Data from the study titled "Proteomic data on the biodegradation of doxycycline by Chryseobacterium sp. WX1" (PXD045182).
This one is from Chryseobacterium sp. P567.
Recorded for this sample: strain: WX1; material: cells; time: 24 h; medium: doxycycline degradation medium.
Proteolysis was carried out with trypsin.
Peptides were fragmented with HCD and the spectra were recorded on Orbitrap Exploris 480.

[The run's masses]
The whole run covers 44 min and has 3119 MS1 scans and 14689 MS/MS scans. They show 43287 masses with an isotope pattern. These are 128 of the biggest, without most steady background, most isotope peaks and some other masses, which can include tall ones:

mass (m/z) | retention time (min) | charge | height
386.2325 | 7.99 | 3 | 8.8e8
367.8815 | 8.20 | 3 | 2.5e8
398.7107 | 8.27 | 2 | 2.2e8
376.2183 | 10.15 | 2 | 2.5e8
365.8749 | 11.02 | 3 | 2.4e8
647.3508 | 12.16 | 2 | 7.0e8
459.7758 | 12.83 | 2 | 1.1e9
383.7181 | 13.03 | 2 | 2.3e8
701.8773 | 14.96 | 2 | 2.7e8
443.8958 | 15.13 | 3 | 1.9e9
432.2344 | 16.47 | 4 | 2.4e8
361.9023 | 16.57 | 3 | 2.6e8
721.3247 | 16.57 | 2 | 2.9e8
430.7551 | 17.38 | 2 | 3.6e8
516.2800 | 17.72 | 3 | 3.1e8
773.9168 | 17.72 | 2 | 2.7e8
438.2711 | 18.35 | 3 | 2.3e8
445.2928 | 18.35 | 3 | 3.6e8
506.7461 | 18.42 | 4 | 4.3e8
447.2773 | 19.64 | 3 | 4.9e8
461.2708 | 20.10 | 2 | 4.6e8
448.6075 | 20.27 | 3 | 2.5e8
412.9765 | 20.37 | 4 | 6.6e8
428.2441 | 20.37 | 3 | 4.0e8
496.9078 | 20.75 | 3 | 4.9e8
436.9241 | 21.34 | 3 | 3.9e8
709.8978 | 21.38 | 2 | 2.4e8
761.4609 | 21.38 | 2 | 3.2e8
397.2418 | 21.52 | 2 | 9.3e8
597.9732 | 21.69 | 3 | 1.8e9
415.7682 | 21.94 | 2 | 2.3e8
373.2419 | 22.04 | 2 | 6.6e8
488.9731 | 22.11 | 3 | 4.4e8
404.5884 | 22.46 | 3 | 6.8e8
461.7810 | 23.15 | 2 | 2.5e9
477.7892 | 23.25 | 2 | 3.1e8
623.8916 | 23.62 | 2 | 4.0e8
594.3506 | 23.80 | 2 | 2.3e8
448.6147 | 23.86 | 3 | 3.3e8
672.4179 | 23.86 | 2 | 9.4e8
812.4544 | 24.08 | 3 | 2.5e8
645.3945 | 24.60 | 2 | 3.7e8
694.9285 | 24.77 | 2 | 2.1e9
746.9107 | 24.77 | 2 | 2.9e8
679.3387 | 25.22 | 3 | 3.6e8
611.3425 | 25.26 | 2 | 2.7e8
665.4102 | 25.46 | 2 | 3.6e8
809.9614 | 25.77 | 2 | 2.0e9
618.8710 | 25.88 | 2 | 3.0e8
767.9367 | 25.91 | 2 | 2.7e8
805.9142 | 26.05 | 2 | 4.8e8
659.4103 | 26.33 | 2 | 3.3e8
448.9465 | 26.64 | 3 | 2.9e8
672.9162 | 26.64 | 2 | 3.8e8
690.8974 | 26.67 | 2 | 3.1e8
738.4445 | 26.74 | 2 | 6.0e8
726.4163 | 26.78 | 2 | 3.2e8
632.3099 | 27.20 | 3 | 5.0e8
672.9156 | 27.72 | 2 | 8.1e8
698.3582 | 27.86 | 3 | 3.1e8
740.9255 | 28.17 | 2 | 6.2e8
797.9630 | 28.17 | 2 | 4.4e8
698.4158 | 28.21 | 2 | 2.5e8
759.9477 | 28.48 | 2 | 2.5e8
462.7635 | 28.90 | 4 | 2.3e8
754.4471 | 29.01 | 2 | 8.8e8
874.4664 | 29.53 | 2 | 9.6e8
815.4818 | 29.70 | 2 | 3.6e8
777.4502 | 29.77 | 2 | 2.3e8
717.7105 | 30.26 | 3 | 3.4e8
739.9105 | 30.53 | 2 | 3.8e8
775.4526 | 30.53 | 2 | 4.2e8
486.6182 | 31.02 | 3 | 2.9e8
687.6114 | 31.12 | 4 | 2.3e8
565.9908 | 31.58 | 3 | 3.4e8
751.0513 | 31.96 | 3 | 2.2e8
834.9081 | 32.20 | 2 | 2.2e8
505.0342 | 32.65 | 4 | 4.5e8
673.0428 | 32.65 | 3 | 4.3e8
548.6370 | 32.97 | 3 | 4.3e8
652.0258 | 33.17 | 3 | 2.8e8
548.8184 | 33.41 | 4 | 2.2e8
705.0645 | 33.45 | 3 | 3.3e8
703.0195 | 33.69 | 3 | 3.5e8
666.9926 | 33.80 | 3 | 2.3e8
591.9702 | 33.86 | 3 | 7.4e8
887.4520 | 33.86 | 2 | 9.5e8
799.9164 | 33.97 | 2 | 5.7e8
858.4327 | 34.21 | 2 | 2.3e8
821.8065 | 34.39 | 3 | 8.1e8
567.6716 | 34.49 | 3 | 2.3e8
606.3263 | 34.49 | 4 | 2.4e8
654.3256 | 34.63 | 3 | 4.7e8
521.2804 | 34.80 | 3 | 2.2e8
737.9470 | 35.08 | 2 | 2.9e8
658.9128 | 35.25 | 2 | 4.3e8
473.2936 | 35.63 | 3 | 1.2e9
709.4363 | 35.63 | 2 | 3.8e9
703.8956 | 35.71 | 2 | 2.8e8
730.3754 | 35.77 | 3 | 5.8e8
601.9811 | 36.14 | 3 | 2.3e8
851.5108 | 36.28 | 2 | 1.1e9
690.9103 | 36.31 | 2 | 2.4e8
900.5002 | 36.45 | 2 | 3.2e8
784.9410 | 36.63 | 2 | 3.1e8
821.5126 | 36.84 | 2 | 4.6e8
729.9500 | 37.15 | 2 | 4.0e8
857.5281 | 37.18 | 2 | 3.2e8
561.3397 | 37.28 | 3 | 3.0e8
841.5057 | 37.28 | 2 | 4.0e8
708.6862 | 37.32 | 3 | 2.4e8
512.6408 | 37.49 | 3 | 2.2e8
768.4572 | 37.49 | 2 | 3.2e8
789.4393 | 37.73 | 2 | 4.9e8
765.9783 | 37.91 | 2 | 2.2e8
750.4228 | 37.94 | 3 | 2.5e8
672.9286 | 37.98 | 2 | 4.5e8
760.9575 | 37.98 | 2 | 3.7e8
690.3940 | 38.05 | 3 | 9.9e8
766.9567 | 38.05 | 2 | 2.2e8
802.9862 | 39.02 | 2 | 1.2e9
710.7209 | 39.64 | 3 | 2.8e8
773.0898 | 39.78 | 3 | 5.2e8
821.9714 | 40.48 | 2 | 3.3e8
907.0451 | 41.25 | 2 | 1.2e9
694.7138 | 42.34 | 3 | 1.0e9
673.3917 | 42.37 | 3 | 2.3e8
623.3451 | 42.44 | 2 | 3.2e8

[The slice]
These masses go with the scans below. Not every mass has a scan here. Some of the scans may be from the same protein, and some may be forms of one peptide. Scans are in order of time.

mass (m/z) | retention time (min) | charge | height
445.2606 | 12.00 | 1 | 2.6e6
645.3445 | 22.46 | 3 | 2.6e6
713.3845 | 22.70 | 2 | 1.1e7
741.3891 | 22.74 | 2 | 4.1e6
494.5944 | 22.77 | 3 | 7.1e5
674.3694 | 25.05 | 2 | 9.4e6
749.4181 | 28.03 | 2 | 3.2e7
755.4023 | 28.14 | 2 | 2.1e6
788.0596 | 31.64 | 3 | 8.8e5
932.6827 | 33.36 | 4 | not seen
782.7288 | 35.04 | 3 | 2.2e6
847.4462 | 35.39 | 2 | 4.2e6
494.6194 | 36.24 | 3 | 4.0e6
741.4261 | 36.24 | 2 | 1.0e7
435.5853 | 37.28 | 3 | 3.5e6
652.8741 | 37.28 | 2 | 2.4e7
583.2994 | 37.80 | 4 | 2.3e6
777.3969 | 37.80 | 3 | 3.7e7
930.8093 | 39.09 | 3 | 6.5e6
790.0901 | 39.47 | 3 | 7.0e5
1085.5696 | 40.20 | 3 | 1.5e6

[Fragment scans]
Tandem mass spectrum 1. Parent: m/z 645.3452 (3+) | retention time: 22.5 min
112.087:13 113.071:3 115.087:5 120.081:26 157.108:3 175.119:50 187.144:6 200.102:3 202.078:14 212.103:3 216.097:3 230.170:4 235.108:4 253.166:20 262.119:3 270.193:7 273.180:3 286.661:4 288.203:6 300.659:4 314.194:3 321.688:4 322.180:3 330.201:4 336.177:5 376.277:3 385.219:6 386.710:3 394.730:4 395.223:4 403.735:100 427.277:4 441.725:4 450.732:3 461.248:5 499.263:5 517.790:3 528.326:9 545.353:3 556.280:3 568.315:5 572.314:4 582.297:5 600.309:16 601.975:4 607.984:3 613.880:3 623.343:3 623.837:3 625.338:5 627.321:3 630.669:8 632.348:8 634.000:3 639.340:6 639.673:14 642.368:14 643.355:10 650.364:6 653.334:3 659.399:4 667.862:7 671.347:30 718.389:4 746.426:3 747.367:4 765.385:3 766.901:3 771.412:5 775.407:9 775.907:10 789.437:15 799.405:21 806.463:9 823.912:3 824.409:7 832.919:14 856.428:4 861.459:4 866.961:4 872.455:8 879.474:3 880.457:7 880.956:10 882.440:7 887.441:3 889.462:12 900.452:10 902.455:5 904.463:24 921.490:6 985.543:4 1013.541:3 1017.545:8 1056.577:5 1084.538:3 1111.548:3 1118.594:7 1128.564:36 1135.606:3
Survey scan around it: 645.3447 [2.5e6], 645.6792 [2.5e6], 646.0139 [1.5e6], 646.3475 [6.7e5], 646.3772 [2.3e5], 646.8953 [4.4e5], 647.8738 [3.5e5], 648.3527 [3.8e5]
Match: LRDNTAQTLDFNTLRR
Estimated probability: 99%
Identified fragments: 112.087 Imm-R-17, 120.081 Imm-F, 157.108 y1-18, 175.119 y1, 200.102 AQ internal, 216.097 NT internal, 253.166 b2-17, 262.119 FN internal, 270.193 b2, 273.180 y4(2+), 300.659 b5(2+), 314.194 y2-17, 321.688 y5-17(2+), 330.201 y5(2+), 336.177 b6(2+), 385.219 b3, 394.730 y6-18(2+), 395.223 y6-17(2+), 403.735 y6(2+), 427.277 y3-17, 441.725 b8-18(2+), 450.732 b8(2+), 461.248 y7(2+), 499.263 b4, 517.790 y8(2+), 528.326 y4-17, 545.353 y4, 568.315 y9(2+), 572.314 a5, 582.297 b5-18, 600.309 b5, 623.343 y10-18(2+), 632.348 y10(2+), 639.340 p-18(3+), 639.673 p-17(3+), 642.368 y5-17, 643.355 a6, 653.334 b6-18, 659.399 y5, 667.862 y11(2+), 671.347 b6, 718.389 y12(2+), 766.901 y13-17(2+), 771.412 a7, 775.407 y13(2+), 775.907 y13(2+) isotope, 789.437 y6-17, 799.405 b7, 806.463 y6, 823.912 y14-18(2+), 824.409 y14-17(2+), 832.919 y14(2+), 872.455 a8, 880.457 b15(2+), 880.956 b15(2+) isotope, 882.440 b8-18, 900.452 b8, 902.455 y15-17(2+), 904.463 y7-17, 921.490 y7, 985.543 a9, 1013.541 b9, 1017.545 y8-17, 1118.594 y9-17, 1128.564 b10

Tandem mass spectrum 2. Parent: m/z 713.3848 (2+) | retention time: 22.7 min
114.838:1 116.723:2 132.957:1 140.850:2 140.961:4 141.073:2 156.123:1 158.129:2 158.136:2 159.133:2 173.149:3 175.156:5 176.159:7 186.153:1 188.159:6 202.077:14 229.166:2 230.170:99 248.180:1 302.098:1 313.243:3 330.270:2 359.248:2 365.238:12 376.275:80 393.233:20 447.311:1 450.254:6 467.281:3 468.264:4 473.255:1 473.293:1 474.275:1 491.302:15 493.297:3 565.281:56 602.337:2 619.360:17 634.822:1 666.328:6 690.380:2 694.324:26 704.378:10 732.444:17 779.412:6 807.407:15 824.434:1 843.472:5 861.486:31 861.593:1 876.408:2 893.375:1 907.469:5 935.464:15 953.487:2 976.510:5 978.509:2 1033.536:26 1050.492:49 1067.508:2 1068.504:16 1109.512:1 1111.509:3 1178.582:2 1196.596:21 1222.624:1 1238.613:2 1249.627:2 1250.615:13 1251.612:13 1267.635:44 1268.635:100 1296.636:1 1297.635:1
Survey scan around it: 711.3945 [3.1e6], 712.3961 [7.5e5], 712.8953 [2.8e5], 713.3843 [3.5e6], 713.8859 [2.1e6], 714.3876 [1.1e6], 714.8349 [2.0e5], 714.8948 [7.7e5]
Match: (tmt)-YGDELQDK(tmt)
Estimated probability: 99%
Identified fragments: 230.170 intact tag, 302.098 GDE internal, 359.248 y1-17, 365.238 a1, 376.275 y1, 393.233 b1, 450.254 b2, 473.293 y2-18, 474.275 y2-17, 491.302 y2, 565.281 b3, 602.337 y3-17, 619.360 y3, 666.328 a4, 694.324 b4, 704.378 p-18(2+), 732.444 y4, 779.412 a5, 807.407 b5, 843.472 y5-18, 861.486 y5, 907.469 a6, 935.464 b6, 976.510 y6, 1033.536 y7, 1050.492 b7

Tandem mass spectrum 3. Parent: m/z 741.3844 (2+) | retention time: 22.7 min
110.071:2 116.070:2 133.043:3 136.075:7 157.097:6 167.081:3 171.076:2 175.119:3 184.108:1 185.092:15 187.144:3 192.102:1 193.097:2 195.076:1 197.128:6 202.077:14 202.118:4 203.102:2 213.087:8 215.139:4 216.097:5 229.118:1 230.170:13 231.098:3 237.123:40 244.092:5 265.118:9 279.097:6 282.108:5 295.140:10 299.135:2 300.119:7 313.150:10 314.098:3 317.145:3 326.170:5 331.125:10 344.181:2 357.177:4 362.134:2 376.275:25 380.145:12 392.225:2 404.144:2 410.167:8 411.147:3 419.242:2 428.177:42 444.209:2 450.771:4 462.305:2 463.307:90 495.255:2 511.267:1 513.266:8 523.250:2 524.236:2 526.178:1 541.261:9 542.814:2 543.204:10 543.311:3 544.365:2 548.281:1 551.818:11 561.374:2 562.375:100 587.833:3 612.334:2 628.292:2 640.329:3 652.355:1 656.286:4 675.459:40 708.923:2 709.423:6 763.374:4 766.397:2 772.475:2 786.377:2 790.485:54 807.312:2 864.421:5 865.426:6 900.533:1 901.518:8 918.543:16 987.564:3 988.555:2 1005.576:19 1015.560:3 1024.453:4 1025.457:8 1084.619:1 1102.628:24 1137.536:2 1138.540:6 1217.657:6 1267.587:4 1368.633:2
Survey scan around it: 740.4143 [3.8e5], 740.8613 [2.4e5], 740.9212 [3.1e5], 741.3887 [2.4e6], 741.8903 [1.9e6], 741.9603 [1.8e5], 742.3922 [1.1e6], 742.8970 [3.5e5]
Match: TYDPSQDIVSK(tmt)
Estimated probability: 99%
Identified fragments: 136.075 Imm-Y, 157.097 PS-28 internal, 167.081 PS-18 internal, 185.092 PS internal, 213.087 DP internal, 216.097 SQ internal, 229.118 DI internal, 230.170 intact tag, 237.123 a2, 244.092 QD internal, 265.118 b2, 279.097 YD internal, 282.108 DPS-18 internal, 295.140 PSQ-18 internal, 300.119 DPS internal, 313.150 PSQ internal, 331.125 SQD internal, 357.177 QDI internal, 362.134 b3-18, 376.275 y1, 380.145 b3, 428.177 DPSQ internal, 444.209 SQDI internal, 450.771 y6-18(2+), 463.307 y2, 541.261 PSQDI internal, 542.814 y8-18(2+), 543.311 y8-18(2+) isotope, 544.365 y3-18, 551.818 y8(2+), 562.375 y3, 640.329 PSQDIV internal, 675.459 y4, 772.475 y5-18, 790.485 y5, 807.312 b7, 900.533 y6-18, 901.518 y6-17, 918.543 y6, 987.564 y7-18, 988.555 y7-17, 1005.576 y7, 1084.619 y8-18, 1102.628 y8, 1217.657 y9

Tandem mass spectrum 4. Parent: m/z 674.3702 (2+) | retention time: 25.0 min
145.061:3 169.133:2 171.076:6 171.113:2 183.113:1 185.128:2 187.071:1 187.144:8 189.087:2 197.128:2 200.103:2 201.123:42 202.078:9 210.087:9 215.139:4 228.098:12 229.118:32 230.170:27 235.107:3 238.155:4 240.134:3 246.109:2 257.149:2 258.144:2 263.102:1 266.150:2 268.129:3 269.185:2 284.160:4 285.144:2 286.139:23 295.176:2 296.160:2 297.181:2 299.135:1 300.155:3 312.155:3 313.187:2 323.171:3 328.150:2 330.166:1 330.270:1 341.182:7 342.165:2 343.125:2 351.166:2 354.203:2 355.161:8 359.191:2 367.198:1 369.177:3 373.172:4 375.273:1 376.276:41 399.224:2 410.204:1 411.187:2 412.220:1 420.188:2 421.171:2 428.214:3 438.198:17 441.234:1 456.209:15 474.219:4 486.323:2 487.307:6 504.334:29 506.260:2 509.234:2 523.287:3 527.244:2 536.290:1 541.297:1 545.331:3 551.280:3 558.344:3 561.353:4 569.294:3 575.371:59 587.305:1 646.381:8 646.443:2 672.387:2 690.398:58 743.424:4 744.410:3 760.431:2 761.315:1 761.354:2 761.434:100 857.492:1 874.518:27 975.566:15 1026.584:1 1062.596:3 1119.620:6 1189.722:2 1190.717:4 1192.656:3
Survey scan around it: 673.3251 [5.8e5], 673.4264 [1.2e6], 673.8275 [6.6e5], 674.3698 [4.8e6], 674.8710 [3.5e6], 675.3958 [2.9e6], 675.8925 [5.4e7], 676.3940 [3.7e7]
Match: DLGSTIADAQK(tmt)
Estimated probability: 99%
Identified fragments: 145.061 GS internal, 171.076 ST-18 internal, 171.113 LG internal, 185.128 IA internal, 187.071 AD internal, 187.144 TI-28 internal, 189.087 ST internal, 197.128 TI-18 internal, 200.103 AQ internal, 201.123 a2, 215.139 TI internal, 228.098 GST-18 internal, 229.118 b2, 230.170 intact tag, 246.109 GST internal, 258.144 a3, 268.129 b3-18, 286.139 b3, 300.155 IAD internal, 355.161 b4-18, 359.191 LGST internal, 373.172 b4, 376.276 y1, 456.209 b5-18, 474.219 b5, 486.323 y2-18, 487.307 y2-17, 504.334 y2, 523.287 y8-17(2+), 558.344 y3-17, 569.294 b6-18, 575.371 y3, 587.305 b6, 672.387 y4-18, 690.398 y4, 743.424 y5-18, 744.410 y5-17, 761.434 y5, 857.492 y6-17, 874.518 y6, 975.566 y7, 1062.596 y8, 1119.620 y9

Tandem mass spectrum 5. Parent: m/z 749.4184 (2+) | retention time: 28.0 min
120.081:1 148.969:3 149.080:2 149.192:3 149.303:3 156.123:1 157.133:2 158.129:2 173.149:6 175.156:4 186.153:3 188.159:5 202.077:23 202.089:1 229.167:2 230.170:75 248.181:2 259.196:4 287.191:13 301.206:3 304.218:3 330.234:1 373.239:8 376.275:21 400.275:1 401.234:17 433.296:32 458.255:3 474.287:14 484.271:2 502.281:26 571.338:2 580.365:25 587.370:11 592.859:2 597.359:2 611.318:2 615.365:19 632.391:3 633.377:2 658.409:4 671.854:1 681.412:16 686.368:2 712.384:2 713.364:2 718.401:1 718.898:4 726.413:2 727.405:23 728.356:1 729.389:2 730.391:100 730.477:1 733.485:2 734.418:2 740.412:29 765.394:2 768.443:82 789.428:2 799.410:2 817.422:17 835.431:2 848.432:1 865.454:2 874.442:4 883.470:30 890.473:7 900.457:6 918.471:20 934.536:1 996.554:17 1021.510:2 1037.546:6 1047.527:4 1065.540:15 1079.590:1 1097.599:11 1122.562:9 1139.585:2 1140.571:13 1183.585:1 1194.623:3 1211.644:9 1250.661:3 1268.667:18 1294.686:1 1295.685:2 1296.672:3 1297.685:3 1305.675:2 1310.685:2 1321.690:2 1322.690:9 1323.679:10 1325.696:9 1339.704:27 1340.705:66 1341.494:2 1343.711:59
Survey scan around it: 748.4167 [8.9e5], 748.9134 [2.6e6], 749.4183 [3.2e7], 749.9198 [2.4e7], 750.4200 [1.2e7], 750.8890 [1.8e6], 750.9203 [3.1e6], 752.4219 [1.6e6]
Match: (tmt)-GNTLDSTFGK(tmt)
Estimated probability: 99%
Identified fragments: 120.081 Imm-F, 230.170 intact tag, 259.196 a1, 287.191 b1, 373.239 a2, 376.275 y1, 401.234 b2, 433.296 y2, 474.287 a3, 484.271 b3-18, 502.281 b3, 580.365 y3, 587.370 a4, 597.359 b4-18, 615.365 b4, 681.412 y4, 712.384 b5-18, 713.364 b5-17, 730.391 b5, 740.412 p-18(2+), 768.443 y5, 789.428 a6, 799.410 b6-18, 817.422 b6, 865.454 y6-18, 883.470 y6, 890.473 a7, 900.457 b7-18, 918.471 b7, 996.554 y7, 1037.546 a8, 1047.527 b8-18, 1065.540 b8, 1079.590 y8-18, 1097.599 y8, 1122.562 b9, 1194.623 y9-17, 1211.644 y9

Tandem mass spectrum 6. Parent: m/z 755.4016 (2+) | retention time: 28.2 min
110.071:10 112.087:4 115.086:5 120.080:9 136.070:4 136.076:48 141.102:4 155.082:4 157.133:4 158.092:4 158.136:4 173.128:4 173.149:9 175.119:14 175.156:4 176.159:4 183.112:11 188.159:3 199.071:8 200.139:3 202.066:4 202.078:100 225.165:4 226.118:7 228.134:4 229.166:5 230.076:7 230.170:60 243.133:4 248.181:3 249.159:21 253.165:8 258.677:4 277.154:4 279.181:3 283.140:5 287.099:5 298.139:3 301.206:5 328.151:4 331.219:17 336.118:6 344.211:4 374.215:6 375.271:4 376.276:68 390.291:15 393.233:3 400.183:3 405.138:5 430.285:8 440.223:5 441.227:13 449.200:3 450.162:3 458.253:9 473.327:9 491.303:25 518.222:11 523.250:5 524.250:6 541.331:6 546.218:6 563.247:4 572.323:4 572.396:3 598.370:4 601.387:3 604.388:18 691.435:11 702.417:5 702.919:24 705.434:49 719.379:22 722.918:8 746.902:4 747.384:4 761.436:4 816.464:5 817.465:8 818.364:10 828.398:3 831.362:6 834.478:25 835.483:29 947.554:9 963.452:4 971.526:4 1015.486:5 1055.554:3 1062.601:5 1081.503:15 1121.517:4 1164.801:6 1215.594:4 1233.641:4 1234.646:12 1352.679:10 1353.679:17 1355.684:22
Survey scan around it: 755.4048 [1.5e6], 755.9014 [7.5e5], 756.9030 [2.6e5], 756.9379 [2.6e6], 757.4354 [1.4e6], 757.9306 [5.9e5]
Match: IYGDNLETLDK(tmt)
Estimated probability: 99%
Identified fragments: 136.076 Imm-Y, 230.170 intact tag, 249.159 a2, 277.154 b2, 287.099 GDN internal, 336.118 YGD internal, 376.276 y1, 400.183 GDNL internal, 449.200 b4, 450.162 YGDN internal, 491.303 y2, 546.218 b5-17, 563.247 b5, 604.388 y3, 705.434 y4, 746.902 p-17(2+), 816.464 y5-18, 834.478 y5, 947.554 y6, 1233.641 y9

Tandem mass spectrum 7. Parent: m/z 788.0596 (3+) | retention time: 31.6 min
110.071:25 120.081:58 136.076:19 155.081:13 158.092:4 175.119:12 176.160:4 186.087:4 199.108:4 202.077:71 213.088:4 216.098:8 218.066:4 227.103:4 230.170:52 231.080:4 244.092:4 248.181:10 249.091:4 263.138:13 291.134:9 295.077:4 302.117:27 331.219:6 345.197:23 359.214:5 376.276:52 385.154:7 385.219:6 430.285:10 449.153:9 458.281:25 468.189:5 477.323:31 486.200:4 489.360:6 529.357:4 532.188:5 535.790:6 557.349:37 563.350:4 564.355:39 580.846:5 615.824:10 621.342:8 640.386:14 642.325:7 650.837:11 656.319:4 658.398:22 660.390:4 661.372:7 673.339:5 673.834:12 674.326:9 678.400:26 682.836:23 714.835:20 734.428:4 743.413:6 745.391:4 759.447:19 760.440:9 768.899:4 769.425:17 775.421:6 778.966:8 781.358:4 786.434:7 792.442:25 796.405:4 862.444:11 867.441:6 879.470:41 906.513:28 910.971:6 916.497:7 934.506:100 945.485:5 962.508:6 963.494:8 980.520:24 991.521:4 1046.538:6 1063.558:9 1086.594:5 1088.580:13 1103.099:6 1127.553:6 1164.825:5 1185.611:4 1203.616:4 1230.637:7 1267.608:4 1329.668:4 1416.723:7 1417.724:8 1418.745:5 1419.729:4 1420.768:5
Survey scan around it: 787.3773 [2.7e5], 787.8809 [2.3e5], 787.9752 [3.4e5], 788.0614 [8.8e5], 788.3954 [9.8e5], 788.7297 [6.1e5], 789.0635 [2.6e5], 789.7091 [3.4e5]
Match: (tmt)-DIVTEFPGM(ox)M(ox)TSNNSTK(tmt)
Estimated probability: 99%
Identified fragments: 120.081 Imm-F, 155.081 PG internal, 230.170 intact tag, 231.080 M(ox)T-18 internal, 249.091 M(ox)T internal, 295.077 M(ox)M(ox) internal, 302.117 PGM(ox) internal, 345.197 b1, 376.276 y1, 430.285 a2, 449.153 PGM(ox)M(ox) internal, 458.281 b2, 477.323 y2, 529.357 a3, 557.349 b3, 564.355 y3, 640.386 b4-18, 658.398 b4, 660.390 y4-18, 661.372 y4-17, 678.400 y4, 682.836 y11-64(2+), 714.835 y11(2+), 769.425 b5-18, 775.421 y5-17, 792.442 y5, 862.444 y6-17, 879.470 y6, 906.513 a6, 916.497 b6-18, 934.506 b6, 962.508 y7-18, 963.494 y7-17, 980.520 y7, 1063.558 y8-64, 1088.580 b8, 1127.553 y8, 1267.608 y10-64

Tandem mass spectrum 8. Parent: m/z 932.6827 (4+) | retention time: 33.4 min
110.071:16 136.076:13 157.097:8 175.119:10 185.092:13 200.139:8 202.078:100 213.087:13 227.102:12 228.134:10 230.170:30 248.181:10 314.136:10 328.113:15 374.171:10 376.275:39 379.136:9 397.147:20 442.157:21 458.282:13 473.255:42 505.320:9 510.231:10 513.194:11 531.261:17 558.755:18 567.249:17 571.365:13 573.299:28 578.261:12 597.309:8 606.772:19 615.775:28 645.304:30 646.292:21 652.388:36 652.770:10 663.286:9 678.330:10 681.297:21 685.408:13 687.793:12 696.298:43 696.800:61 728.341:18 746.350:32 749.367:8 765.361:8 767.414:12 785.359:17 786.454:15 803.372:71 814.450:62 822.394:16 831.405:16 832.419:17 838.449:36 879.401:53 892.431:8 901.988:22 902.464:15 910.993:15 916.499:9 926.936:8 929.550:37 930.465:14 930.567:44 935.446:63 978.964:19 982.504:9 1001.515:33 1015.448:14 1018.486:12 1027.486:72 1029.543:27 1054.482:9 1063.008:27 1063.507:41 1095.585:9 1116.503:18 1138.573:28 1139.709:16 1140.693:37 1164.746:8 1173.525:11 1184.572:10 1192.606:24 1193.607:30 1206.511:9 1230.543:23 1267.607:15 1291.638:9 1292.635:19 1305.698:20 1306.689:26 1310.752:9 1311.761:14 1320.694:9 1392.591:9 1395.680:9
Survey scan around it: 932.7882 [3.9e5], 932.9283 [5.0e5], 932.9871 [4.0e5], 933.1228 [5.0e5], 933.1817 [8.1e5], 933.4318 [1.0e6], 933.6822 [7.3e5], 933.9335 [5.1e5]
Match: (tmt)-AGN(deam)GDTGPNTGGMGSVAPSPEFTQEHYADFEK(tmt)
Estimated probability: 95%
Identified fragments: 110.071 Imm-H, 136.076 Imm-Y, 230.170 intact tag, 314.136 SPE internal, 374.171 PEF internal, 376.275 y1, 473.255 b3, 505.320 y2, 645.304 b5, 652.388 y3, 728.341 b6-18, 746.350 b6, 767.414 y4, 785.359 b7-18, 803.372 b7, 822.394 y11(2+), 838.449 y5, 926.936 y13-17(2+), 935.446 y13(2+), 978.964 y14(2+), 1001.515 y6, 1018.486 y15-18(2+), 1027.486 y15(2+), 1063.008 y16(2+), 1063.507 y16(2+) isotope, 1138.573 y7, 1184.572 y19(2+), 1267.607 y8, 1395.680 y9

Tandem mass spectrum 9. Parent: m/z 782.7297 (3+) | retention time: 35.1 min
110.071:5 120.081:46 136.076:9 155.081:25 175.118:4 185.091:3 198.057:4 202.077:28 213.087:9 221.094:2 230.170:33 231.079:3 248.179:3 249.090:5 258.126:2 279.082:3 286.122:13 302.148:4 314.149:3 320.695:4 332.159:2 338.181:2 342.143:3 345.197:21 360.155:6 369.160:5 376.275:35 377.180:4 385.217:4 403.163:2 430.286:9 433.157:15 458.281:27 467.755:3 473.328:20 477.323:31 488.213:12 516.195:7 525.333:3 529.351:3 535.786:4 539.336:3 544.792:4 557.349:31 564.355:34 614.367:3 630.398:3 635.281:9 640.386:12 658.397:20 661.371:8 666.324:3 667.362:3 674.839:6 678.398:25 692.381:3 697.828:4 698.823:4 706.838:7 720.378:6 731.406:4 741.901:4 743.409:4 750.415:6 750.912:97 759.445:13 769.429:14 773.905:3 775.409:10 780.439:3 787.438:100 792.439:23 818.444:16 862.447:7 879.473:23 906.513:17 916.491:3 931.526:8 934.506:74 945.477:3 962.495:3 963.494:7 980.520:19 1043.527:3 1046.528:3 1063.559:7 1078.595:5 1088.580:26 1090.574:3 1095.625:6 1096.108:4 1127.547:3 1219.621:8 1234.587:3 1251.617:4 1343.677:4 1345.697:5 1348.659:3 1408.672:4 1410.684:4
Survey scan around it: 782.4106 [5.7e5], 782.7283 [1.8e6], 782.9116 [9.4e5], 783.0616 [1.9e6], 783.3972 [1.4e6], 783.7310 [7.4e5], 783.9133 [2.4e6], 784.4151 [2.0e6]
Relative to scan 7, this peptide measures about 15.99 Da lighter. Recurring here: that scan's y1, y2, y3, y4, y5, y6, y7 and y8. Moved by the same mass, divided by the ion's charge: scan 7's y11(2+) to 706.838.
Match: (tmt)-DIVTEFPGMM(ox)TSNNSTK(tmt)
Estimated probability: 95%
Identified fragments: 120.081 Imm-F, 155.081 PG internal, 221.094 M(ox)T-28 internal, 230.170 intact tag, 231.079 M(ox)T-18 internal, 249.090 M(ox)T internal, 279.082 MM(ox) internal, 286.122 PGM internal, 302.148 FPG internal, 345.197 b1, 376.275 y1, 430.286 a2, 433.157 PGMM(ox) internal, 458.281 b2, 477.323 y2, 529.351 a3, 539.336 b3-18, 557.349 b3, 564.355 y3, 630.398 a4, 640.386 b4-18, 658.397 b4, 661.371 y4-17, 674.839 y11-64(2+), 678.398 y4, 697.828 y11-18(2+), 706.838 y11(2+), 759.445 a5, 769.429 b5-18, 775.409 y5-17, 787.438 b5, 792.439 y5, 862.447 y6-17, 879.473 y6, 906.513 a6, 916.491 b6-18, 934.506 b6, 963.494 y7-17, 980.520 y7, 1063.559 y8-64, 1088.580 b8, 1127.547 y8, 1219.621 b9, 1251.617 y10-64

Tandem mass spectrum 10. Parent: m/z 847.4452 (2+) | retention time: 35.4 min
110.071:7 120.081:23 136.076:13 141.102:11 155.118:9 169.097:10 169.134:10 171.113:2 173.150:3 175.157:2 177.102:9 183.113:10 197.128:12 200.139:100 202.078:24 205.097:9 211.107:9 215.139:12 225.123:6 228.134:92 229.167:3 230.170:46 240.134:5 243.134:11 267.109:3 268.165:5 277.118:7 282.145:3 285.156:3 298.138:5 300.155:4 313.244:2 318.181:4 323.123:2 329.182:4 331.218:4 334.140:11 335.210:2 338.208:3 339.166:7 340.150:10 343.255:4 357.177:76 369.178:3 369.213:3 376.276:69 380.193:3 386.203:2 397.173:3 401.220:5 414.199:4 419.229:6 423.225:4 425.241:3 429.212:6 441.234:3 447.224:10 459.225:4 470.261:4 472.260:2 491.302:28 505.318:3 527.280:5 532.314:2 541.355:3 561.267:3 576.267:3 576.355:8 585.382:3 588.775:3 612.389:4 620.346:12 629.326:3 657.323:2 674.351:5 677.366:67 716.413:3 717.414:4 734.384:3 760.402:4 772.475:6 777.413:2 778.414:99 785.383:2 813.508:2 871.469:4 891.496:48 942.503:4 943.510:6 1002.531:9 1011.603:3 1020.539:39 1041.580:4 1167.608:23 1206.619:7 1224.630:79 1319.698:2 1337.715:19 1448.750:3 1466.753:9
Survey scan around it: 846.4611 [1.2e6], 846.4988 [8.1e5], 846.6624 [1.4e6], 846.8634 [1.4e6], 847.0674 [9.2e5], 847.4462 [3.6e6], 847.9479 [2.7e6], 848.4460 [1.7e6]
Match: NIEIGFEITGEDK(tmt)
Estimated probability: 99%
Identified fragments: 120.081 Imm-F, 171.113 IG internal, 177.102 GF-28 internal, 197.128 IT-18 internal, 200.139 a2, 205.097 GF internal, 211.107 b2-17, 215.139 IT internal, 225.123 IE-18 internal, 228.134 b2, 230.170 intact tag, 243.134 IE internal, 277.118 FE internal, 282.145 EIG-18 internal, 300.155 EIG internal, 318.181 IGF internal, 329.182 a3, 334.140 GFE internal, 339.166 b3-18, 340.150 b3-17, 357.177 b3, 376.276 y1, 447.224 EIGF internal, 470.261 b4, 491.302 y2, 527.280 b5, 620.346 y3, 657.323 b6-17, 674.351 b6, 677.366 y4, 760.402 y5-18, 778.414 y5, 785.383 b7-18, 891.496 y6, 1002.531 y7-18, 1020.539 y7, 1167.608 y8, 1206.619 y9-18, 1224.630 y9, 1319.698 y10-18, 1337.715 y10, 1448.750 y11-18, 1466.753 y11

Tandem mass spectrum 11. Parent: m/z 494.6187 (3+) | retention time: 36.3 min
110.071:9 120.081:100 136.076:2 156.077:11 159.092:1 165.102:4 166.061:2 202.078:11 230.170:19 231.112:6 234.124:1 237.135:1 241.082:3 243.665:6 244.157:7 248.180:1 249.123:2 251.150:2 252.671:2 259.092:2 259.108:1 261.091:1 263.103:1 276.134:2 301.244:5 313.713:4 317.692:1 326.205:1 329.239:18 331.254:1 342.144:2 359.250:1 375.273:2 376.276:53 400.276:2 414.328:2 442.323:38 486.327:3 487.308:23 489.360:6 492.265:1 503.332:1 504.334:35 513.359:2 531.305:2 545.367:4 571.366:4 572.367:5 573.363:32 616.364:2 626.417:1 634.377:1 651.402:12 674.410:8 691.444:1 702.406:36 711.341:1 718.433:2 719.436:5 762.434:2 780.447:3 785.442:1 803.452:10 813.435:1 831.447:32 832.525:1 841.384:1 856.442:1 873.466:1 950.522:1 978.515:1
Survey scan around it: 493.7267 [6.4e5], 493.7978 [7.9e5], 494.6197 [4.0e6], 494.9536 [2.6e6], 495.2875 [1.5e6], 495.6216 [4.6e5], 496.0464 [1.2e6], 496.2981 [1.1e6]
Match: (tmt)-VLMEEFQK(tmt)
Estimated probability: 99%
Identified fragments: 120.081 Imm-F, 230.170 intact tag, 241.082 EE-18 internal, 244.157 y2-17(2+), 252.671 y2(2+), 259.092 EE internal, 261.091 ME internal, 276.134 FQ internal, 301.244 a1, 317.692 y3-17(2+), 326.205 y3(2+), 329.239 b1, 359.250 y1-17, 376.276 y1, 414.328 a2, 442.323 b2, 486.327 y2-18, 487.308 y2-17, 504.334 y2, 545.367 a3, 573.363 b3, 634.377 y3-17, 651.402 y3, 674.410 a4, 702.406 b4, 762.434 y4-18, 780.447 y4, 803.452 a5, 813.435 b5-18, 831.447 b5, 950.522 a6, 978.515 b6

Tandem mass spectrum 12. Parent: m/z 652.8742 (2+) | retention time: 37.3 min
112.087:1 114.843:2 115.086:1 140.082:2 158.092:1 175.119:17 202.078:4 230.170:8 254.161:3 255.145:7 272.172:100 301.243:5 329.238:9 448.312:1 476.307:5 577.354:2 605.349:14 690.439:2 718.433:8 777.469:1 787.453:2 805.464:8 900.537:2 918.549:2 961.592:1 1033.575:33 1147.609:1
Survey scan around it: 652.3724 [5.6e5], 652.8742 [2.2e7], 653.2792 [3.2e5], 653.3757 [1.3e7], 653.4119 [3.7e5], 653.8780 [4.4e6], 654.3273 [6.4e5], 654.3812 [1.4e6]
Match: (tmt)-VFELSIDPR
Estimated probability: 99%
Identified fragments: 112.087 Imm-R-17, 158.092 y1-17, 175.119 y1, 230.170 intact tag, 254.161 y2-18, 255.145 y2-17, 272.172 y2, 301.243 a1, 329.238 b1, 448.312 a2, 476.307 b2, 577.354 a3, 605.349 b3, 690.439 a4, 718.433 b4, 777.469 a5, 787.453 b5-18, 805.464 b5, 900.537 b6-18, 918.549 b6, 1033.575 b7

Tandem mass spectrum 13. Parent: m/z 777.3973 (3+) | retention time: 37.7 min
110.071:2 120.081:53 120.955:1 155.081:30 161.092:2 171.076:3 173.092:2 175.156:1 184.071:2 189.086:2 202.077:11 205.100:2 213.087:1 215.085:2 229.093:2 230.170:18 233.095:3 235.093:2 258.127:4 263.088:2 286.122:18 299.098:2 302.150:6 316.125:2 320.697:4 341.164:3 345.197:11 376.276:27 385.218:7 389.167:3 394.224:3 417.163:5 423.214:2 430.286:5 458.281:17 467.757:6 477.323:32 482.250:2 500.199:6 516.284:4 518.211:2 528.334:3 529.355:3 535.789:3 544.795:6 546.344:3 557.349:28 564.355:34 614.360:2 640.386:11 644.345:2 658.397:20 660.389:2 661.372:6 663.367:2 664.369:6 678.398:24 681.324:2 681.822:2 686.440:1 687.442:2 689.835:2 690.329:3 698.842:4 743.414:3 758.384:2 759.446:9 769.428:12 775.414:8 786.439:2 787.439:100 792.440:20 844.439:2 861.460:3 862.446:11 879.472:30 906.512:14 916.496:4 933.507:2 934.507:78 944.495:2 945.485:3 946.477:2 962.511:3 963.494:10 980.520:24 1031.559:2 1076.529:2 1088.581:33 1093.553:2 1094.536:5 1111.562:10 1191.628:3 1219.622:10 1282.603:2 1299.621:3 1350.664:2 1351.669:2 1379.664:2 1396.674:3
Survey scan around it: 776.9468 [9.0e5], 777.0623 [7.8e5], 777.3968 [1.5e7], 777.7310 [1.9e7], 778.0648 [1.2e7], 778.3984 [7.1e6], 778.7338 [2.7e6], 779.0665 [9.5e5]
Against scan 9, the neutral mass is about 16.00 Da lighter. Shared peaks include scan 9's b9, y1, y2, y3, y4, y5, y6 and y7. Moved by the same mass, divided by the ion's charge: that scan's y8 to 1111.562, y11(2+) to 698.842.
Match: (tmt)-DIVTEFPGMMTSNNSTK(tmt)
Estimated probability: 99%
Identified fragments: 120.081 Imm-F, 155.081 PG internal, 161.092 TS-28 internal, 171.076 TS-18 internal, 189.086 TS internal, 205.100 MT-28 internal, 215.085 MT-18 internal, 229.093 NN internal, 230.170 intact tag, 233.095 MT internal, 235.093 MM-28 internal, 263.088 MM internal, 286.122 PGM internal, 302.150 FPG internal, 316.125 SNN internal, 345.197 b1, 376.276 y1, 417.163 PGMM internal, 430.286 a2, 458.281 b2, 477.323 y2, 482.250 y7-17(2+), 518.211 PGMMT internal, 529.355 a3, 546.344 y3-18, 557.349 b3, 564.355 y3, 640.386 b4-18, 658.397 b4, 660.389 y4-18, 661.372 y4-17, 678.398 y4, 689.835 y11-18(2+), 690.329 y11-17(2+), 698.842 y11(2+), 759.446 a5, 769.428 b5-18, 775.414 y5-17, 787.439 b5, 792.440 y5, 861.460 y6-18, 862.446 y6-17, 879.472 y6, 906.512 a6, 916.496 b6-18, 934.507 b6, 962.511 y7-18, 963.494 y7-17, 980.520 y7, 1031.559 b7, 1088.581 b8, 1093.553 y8-18, 1094.536 y8-17, 1111.562 y8, 1191.628 a9, 1219.622 b9, 1282.603 y10-17, 1299.621 y10, 1350.664 b10, 1351.669 b10 isotope, 1396.674 y11

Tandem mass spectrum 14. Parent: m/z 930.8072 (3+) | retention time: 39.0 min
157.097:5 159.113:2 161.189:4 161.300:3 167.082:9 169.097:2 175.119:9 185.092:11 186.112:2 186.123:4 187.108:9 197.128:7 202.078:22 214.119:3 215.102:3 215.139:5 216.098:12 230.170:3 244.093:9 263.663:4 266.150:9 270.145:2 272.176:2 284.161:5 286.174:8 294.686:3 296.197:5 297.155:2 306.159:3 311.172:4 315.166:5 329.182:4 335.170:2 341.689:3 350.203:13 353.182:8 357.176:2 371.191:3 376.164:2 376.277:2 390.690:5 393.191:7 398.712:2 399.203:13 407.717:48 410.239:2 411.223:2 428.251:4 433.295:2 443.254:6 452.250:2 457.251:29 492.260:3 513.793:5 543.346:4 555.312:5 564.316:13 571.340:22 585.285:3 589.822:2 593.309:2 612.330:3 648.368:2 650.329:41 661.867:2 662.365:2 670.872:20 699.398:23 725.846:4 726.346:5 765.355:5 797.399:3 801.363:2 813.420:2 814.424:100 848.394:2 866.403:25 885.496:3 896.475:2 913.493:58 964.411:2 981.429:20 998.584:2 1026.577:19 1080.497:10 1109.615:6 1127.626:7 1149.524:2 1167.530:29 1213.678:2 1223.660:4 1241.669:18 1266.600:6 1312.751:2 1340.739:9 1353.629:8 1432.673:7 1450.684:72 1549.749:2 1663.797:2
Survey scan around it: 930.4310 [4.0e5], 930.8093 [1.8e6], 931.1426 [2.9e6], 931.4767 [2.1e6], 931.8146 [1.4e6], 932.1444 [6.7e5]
Match: (tmt)-GGNLQDVLTNVPSVSVDTDGTVSMR
Estimated probability: 99%
Identified fragments: 157.097 PS-28 internal, 159.113 SV-28 internal, 167.082 PS-18 internal, 169.097 SV-18 internal, 175.119 y1, 185.092 PS internal, 186.123 NV-28 internal, 187.108 SV internal, 197.128 VP internal, 214.119 NV internal, 215.102 DV internal, 215.139 LT internal, 216.098 TN internal, 230.170 intact tag, 244.093 QD internal, 266.150 VPS-18 internal, 284.161 VPS internal, 286.174 VSV internal, 297.155 y5(2+), 306.159 y2, 311.172 NVP internal, 315.166 TNV internal, 329.182 LTN internal, 357.176 LQD internal, 371.191 PSVS internal, 376.164 y3-17, 393.191 y3, 428.251 VLTN internal, 492.260 y4, 543.346 a4, 571.340 b4, 585.285 PSVSVD internal, 593.309 y5, 650.329 y6, 699.398 b5, 725.846 y14(2+), 726.346 y14(2+) isotope, 765.355 y7, 797.399 b6-17, 814.424 b6, 848.394 y8-18, 866.403 y8, 885.496 a7, 896.475 b7-17, 913.493 b7, 964.411 y9-17, 981.429 y9, 998.584 a8, 1026.577 b8, 1080.497 y10, 1109.615 b9-18, 1127.626 b9, 1149.524 y11-18, 1167.530 y11, 1213.678 a10, 1223.660 b10-18, 1241.669 b10, 1266.600 y12, 1340.739 b11, 1353.629 y13, 1432.673 y14-18, 1450.684 y14, 1549.749 y15, 1663.797 y16

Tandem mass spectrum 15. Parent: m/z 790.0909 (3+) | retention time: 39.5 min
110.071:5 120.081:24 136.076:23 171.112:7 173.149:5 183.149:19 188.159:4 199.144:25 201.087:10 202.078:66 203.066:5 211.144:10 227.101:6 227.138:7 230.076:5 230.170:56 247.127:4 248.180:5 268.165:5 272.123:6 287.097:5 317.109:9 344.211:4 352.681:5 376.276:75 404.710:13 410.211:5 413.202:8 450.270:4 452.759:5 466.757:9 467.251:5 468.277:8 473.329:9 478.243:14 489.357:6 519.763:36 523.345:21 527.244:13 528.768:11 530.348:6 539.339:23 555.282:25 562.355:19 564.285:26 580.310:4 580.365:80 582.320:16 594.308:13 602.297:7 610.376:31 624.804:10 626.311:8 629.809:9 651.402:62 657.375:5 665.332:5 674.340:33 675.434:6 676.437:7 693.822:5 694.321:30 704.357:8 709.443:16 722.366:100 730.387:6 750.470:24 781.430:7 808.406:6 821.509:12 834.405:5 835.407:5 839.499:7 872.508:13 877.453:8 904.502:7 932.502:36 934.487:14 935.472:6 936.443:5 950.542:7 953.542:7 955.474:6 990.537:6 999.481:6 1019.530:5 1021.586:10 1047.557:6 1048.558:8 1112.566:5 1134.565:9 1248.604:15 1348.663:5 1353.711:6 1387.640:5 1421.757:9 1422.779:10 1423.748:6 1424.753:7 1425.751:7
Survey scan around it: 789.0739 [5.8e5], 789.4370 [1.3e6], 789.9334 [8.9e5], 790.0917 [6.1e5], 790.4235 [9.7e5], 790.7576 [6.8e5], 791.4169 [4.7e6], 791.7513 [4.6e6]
Match: (tmt)-NYSQPISDNVAEAVAGFK(tmt)
Estimated probability: 99%
Identified fragments: 120.081 Imm-F, 136.076 Imm-Y, 230.170 intact tag, 272.123 AEA internal, 317.109 SDN internal, 344.211 b1, 376.276 y1, 413.202 PISD internal, 523.345 y2, 527.244 PISDN internal, 562.355 y3-18, 580.365 y3, 594.308 b3, 626.311 PISDNV internal, 651.402 y4, 704.357 b4-18, 722.366 b4, 750.470 y5, 821.509 y6, 904.502 a6, 932.502 b6, 950.542 y7, 1019.530 b7, 1021.586 y8, 1134.565 b8, 1248.604 b9

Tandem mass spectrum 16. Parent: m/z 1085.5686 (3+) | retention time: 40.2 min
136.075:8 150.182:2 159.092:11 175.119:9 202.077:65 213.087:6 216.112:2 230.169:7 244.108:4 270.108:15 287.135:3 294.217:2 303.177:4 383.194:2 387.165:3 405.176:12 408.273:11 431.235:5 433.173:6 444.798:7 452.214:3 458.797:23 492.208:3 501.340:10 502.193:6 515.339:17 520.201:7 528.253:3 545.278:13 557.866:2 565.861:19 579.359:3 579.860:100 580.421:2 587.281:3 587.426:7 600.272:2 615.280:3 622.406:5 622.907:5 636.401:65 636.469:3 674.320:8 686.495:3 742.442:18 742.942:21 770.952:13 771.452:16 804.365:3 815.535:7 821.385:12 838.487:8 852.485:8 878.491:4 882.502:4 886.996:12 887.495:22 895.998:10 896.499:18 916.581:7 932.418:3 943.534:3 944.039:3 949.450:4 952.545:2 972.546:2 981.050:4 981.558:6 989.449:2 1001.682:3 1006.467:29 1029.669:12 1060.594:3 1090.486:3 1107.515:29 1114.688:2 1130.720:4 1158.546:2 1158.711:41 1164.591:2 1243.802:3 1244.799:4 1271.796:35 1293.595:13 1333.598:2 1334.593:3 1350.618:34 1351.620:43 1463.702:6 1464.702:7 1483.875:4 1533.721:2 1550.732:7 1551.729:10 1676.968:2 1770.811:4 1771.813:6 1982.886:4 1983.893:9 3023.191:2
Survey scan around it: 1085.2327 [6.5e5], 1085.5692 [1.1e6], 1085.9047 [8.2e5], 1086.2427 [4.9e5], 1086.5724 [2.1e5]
Match: (tmt)-K(tmt)VETIELPDGYSIGWTGQFENQQR at M+1
Estimated probability: 99%
Identified fragments: 136.075 Imm-Y, 159.092 Imm-W, 175.119 y1, 213.087 PD internal, 216.112 GW-28 internal, 230.169 intact tag, 244.108 GW internal, 270.108 PDG internal, 287.135 TGQ internal, 294.217 b1(2+), 303.177 y2, 383.194 LPDG internal, 387.165 QFE-18 internal, 405.176 QFE internal, 408.273 b3(2+), 431.235 y3, 433.173 PDGY internal, 458.797 b4(2+), 515.339 b5(2+), 520.201 PDGYS internal, 528.253 y4-17, 545.278 y4, 579.860 b6(2+), 587.426 b1, 636.401 b7(2+), 674.320 y5, 686.495 b2, 742.442 b9(2+), 742.942 b9(2+) isotope, 770.952 b10(2+), 771.452 b10(2+) isotope, 804.365 y6-17, 815.535 b3, 821.385 y6, 852.485 b11(2+), 886.996 b12-18(2+), 887.495 b12-18(2+) isotope, 895.998 b12(2+), 896.499 b12(2+) isotope, 916.581 b4, 932.418 y7-17, 943.534 b13-18(2+), 944.039 b13-18(2+) isotope, 949.450 y7, 952.545 b13(2+), 972.546 b14-17(2+), 981.050 b14(2+), 981.558 b14(2+) isotope, 989.449 y8-17, 1006.467 y8, 1029.669 b5, 1090.486 y9-17, 1107.515 y9, 1130.720 a6, 1158.711 b6, 1243.802 a7, 1244.799 a7 isotope, 1271.796 b7, 1293.595 y10, 1333.598 y11-17, 1334.593 y11-17 isotope, 1350.618 y11, 1351.620 y11 isotope, 1463.702 y12, 1464.702 y12 isotope, 1483.875 b9, 1550.732 y13, 1551.729 y13 isotope, 1770.811 y15, 1771.813 y15 isotope, 1982.886 y17, 1983.893 y17 isotope

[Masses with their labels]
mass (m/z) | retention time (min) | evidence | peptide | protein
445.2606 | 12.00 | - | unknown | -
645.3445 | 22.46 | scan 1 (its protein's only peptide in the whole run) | LRDNTAQTLDFNTLRR | T9SS type A sorting domain-containing protein (A0A411DSN7) (rests on one peptide)
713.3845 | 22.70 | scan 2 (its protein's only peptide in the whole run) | (tmt)-YGDELQDK(tmt) | ABC transporter permease (A0A1Z3W3Y0) (rests on one peptide)
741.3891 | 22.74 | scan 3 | TYDPSQDIVSK(tmt) | TonB-dependent receptor (A0A411DM21)
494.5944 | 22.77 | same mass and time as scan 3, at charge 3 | TYDPSQDIVSK(tmt) | TonB-dependent receptor (A0A411DM21)
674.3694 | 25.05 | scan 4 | DLGSTIADAQK(tmt) | Efflux RND transporter permease subunit (A0A411DI43)
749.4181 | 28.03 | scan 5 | (tmt)-GNTLDSTFGK(tmt) | DUF1697 domain-containing protein (A0AAD0YTR2)
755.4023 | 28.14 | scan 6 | IYGDNLETLDK(tmt) | Efflux RND transporter permease subunit (A0A411DI43)
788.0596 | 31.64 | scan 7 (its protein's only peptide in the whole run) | (tmt)-DIVTEFPGM(ox)M(ox)TSNNSTK(tmt) | Uncharacterized protein (A0A411DTF6) (rests on one peptide)
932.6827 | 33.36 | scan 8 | (tmt)-AGN(deam)GDTGPNTGGMGSVAPSPEFTQEHYADFEK(tmt) | purD
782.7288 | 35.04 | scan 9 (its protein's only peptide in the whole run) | (tmt)-DIVTEFPGMM(ox)TSNNSTK(tmt) | Uncharacterized protein (A0A411DTF6) (rests on one peptide)
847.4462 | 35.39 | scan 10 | NIEIGFEITGEDK(tmt) | purD
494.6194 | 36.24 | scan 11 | (tmt)-VLMEEFQK(tmt) | DUF1697 domain-containing protein (A0AAD0YTR2)
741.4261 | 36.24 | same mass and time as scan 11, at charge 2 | (tmt)-VLMEEFQK(tmt) | DUF1697 domain-containing protein (A0AAD0YTR2)
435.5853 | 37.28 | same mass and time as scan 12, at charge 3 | (tmt)-VFELSIDPR | Efflux RND transporter permease subunit (A0A411DI43)
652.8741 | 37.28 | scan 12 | (tmt)-VFELSIDPR | Efflux RND transporter permease subunit (A0A411DI43)
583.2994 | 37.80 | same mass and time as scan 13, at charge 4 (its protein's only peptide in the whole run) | (tmt)-DIVTEFPGMMTSNNSTK(tmt) | Uncharacterized protein (A0A411DTF6) (rests on one peptide)
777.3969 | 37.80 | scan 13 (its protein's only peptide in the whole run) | (tmt)-DIVTEFPGMMTSNNSTK(tmt) | Uncharacterized protein (A0A411DTF6) (rests on one peptide)
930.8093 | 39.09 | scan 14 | (tmt)-GGNLQDVLTNVPSVSVDTDGTVSMR | TonB-dependent receptor (A0A411DM21)
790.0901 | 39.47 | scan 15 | (tmt)-NYSQPISDNVAEAVAGFK(tmt) | Efflux RND transporter permease subunit (A0A411DI43)
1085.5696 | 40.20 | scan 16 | (tmt)-K(tmt)VETIELPDGYSIGWTGQFENQQR at M+1 | Efflux RND transporter permease subunit (A0A411DI43)

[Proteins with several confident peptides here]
- Scans 3 and 14: 2 peptides of TonB-dependent receptor (EU348_09535, A0A411DM21, Chryseobacterium indologenes). These scans cover residues 149-184 of its 860 residues.
- Scans 4, 6, 12, 15 and 16: 5 peptides of Efflux RND transporter permease subunit (EU348_02275, A0A411DI43, Chryseobacterium indologenes). These scans cover residues 185-193, 658-675, 682-692 and 829-863 of its 1032 residues.
- Scans 5 and 11: 2 peptides of DUF1697 domain-containing protein (EG352_03940, A0AAD0YTR2, Chryseobacterium indologenes). These scans cover residues 109-116 and 139-148 of its 175 residues.
- Scans 8 and 10: 2 peptides of Phosphoribosylamine--glycine ligase (purD, A0A411DLZ5, Chryseobacterium indologenes). These scans cover residues 214-245 and 337-349 of its 412 residues.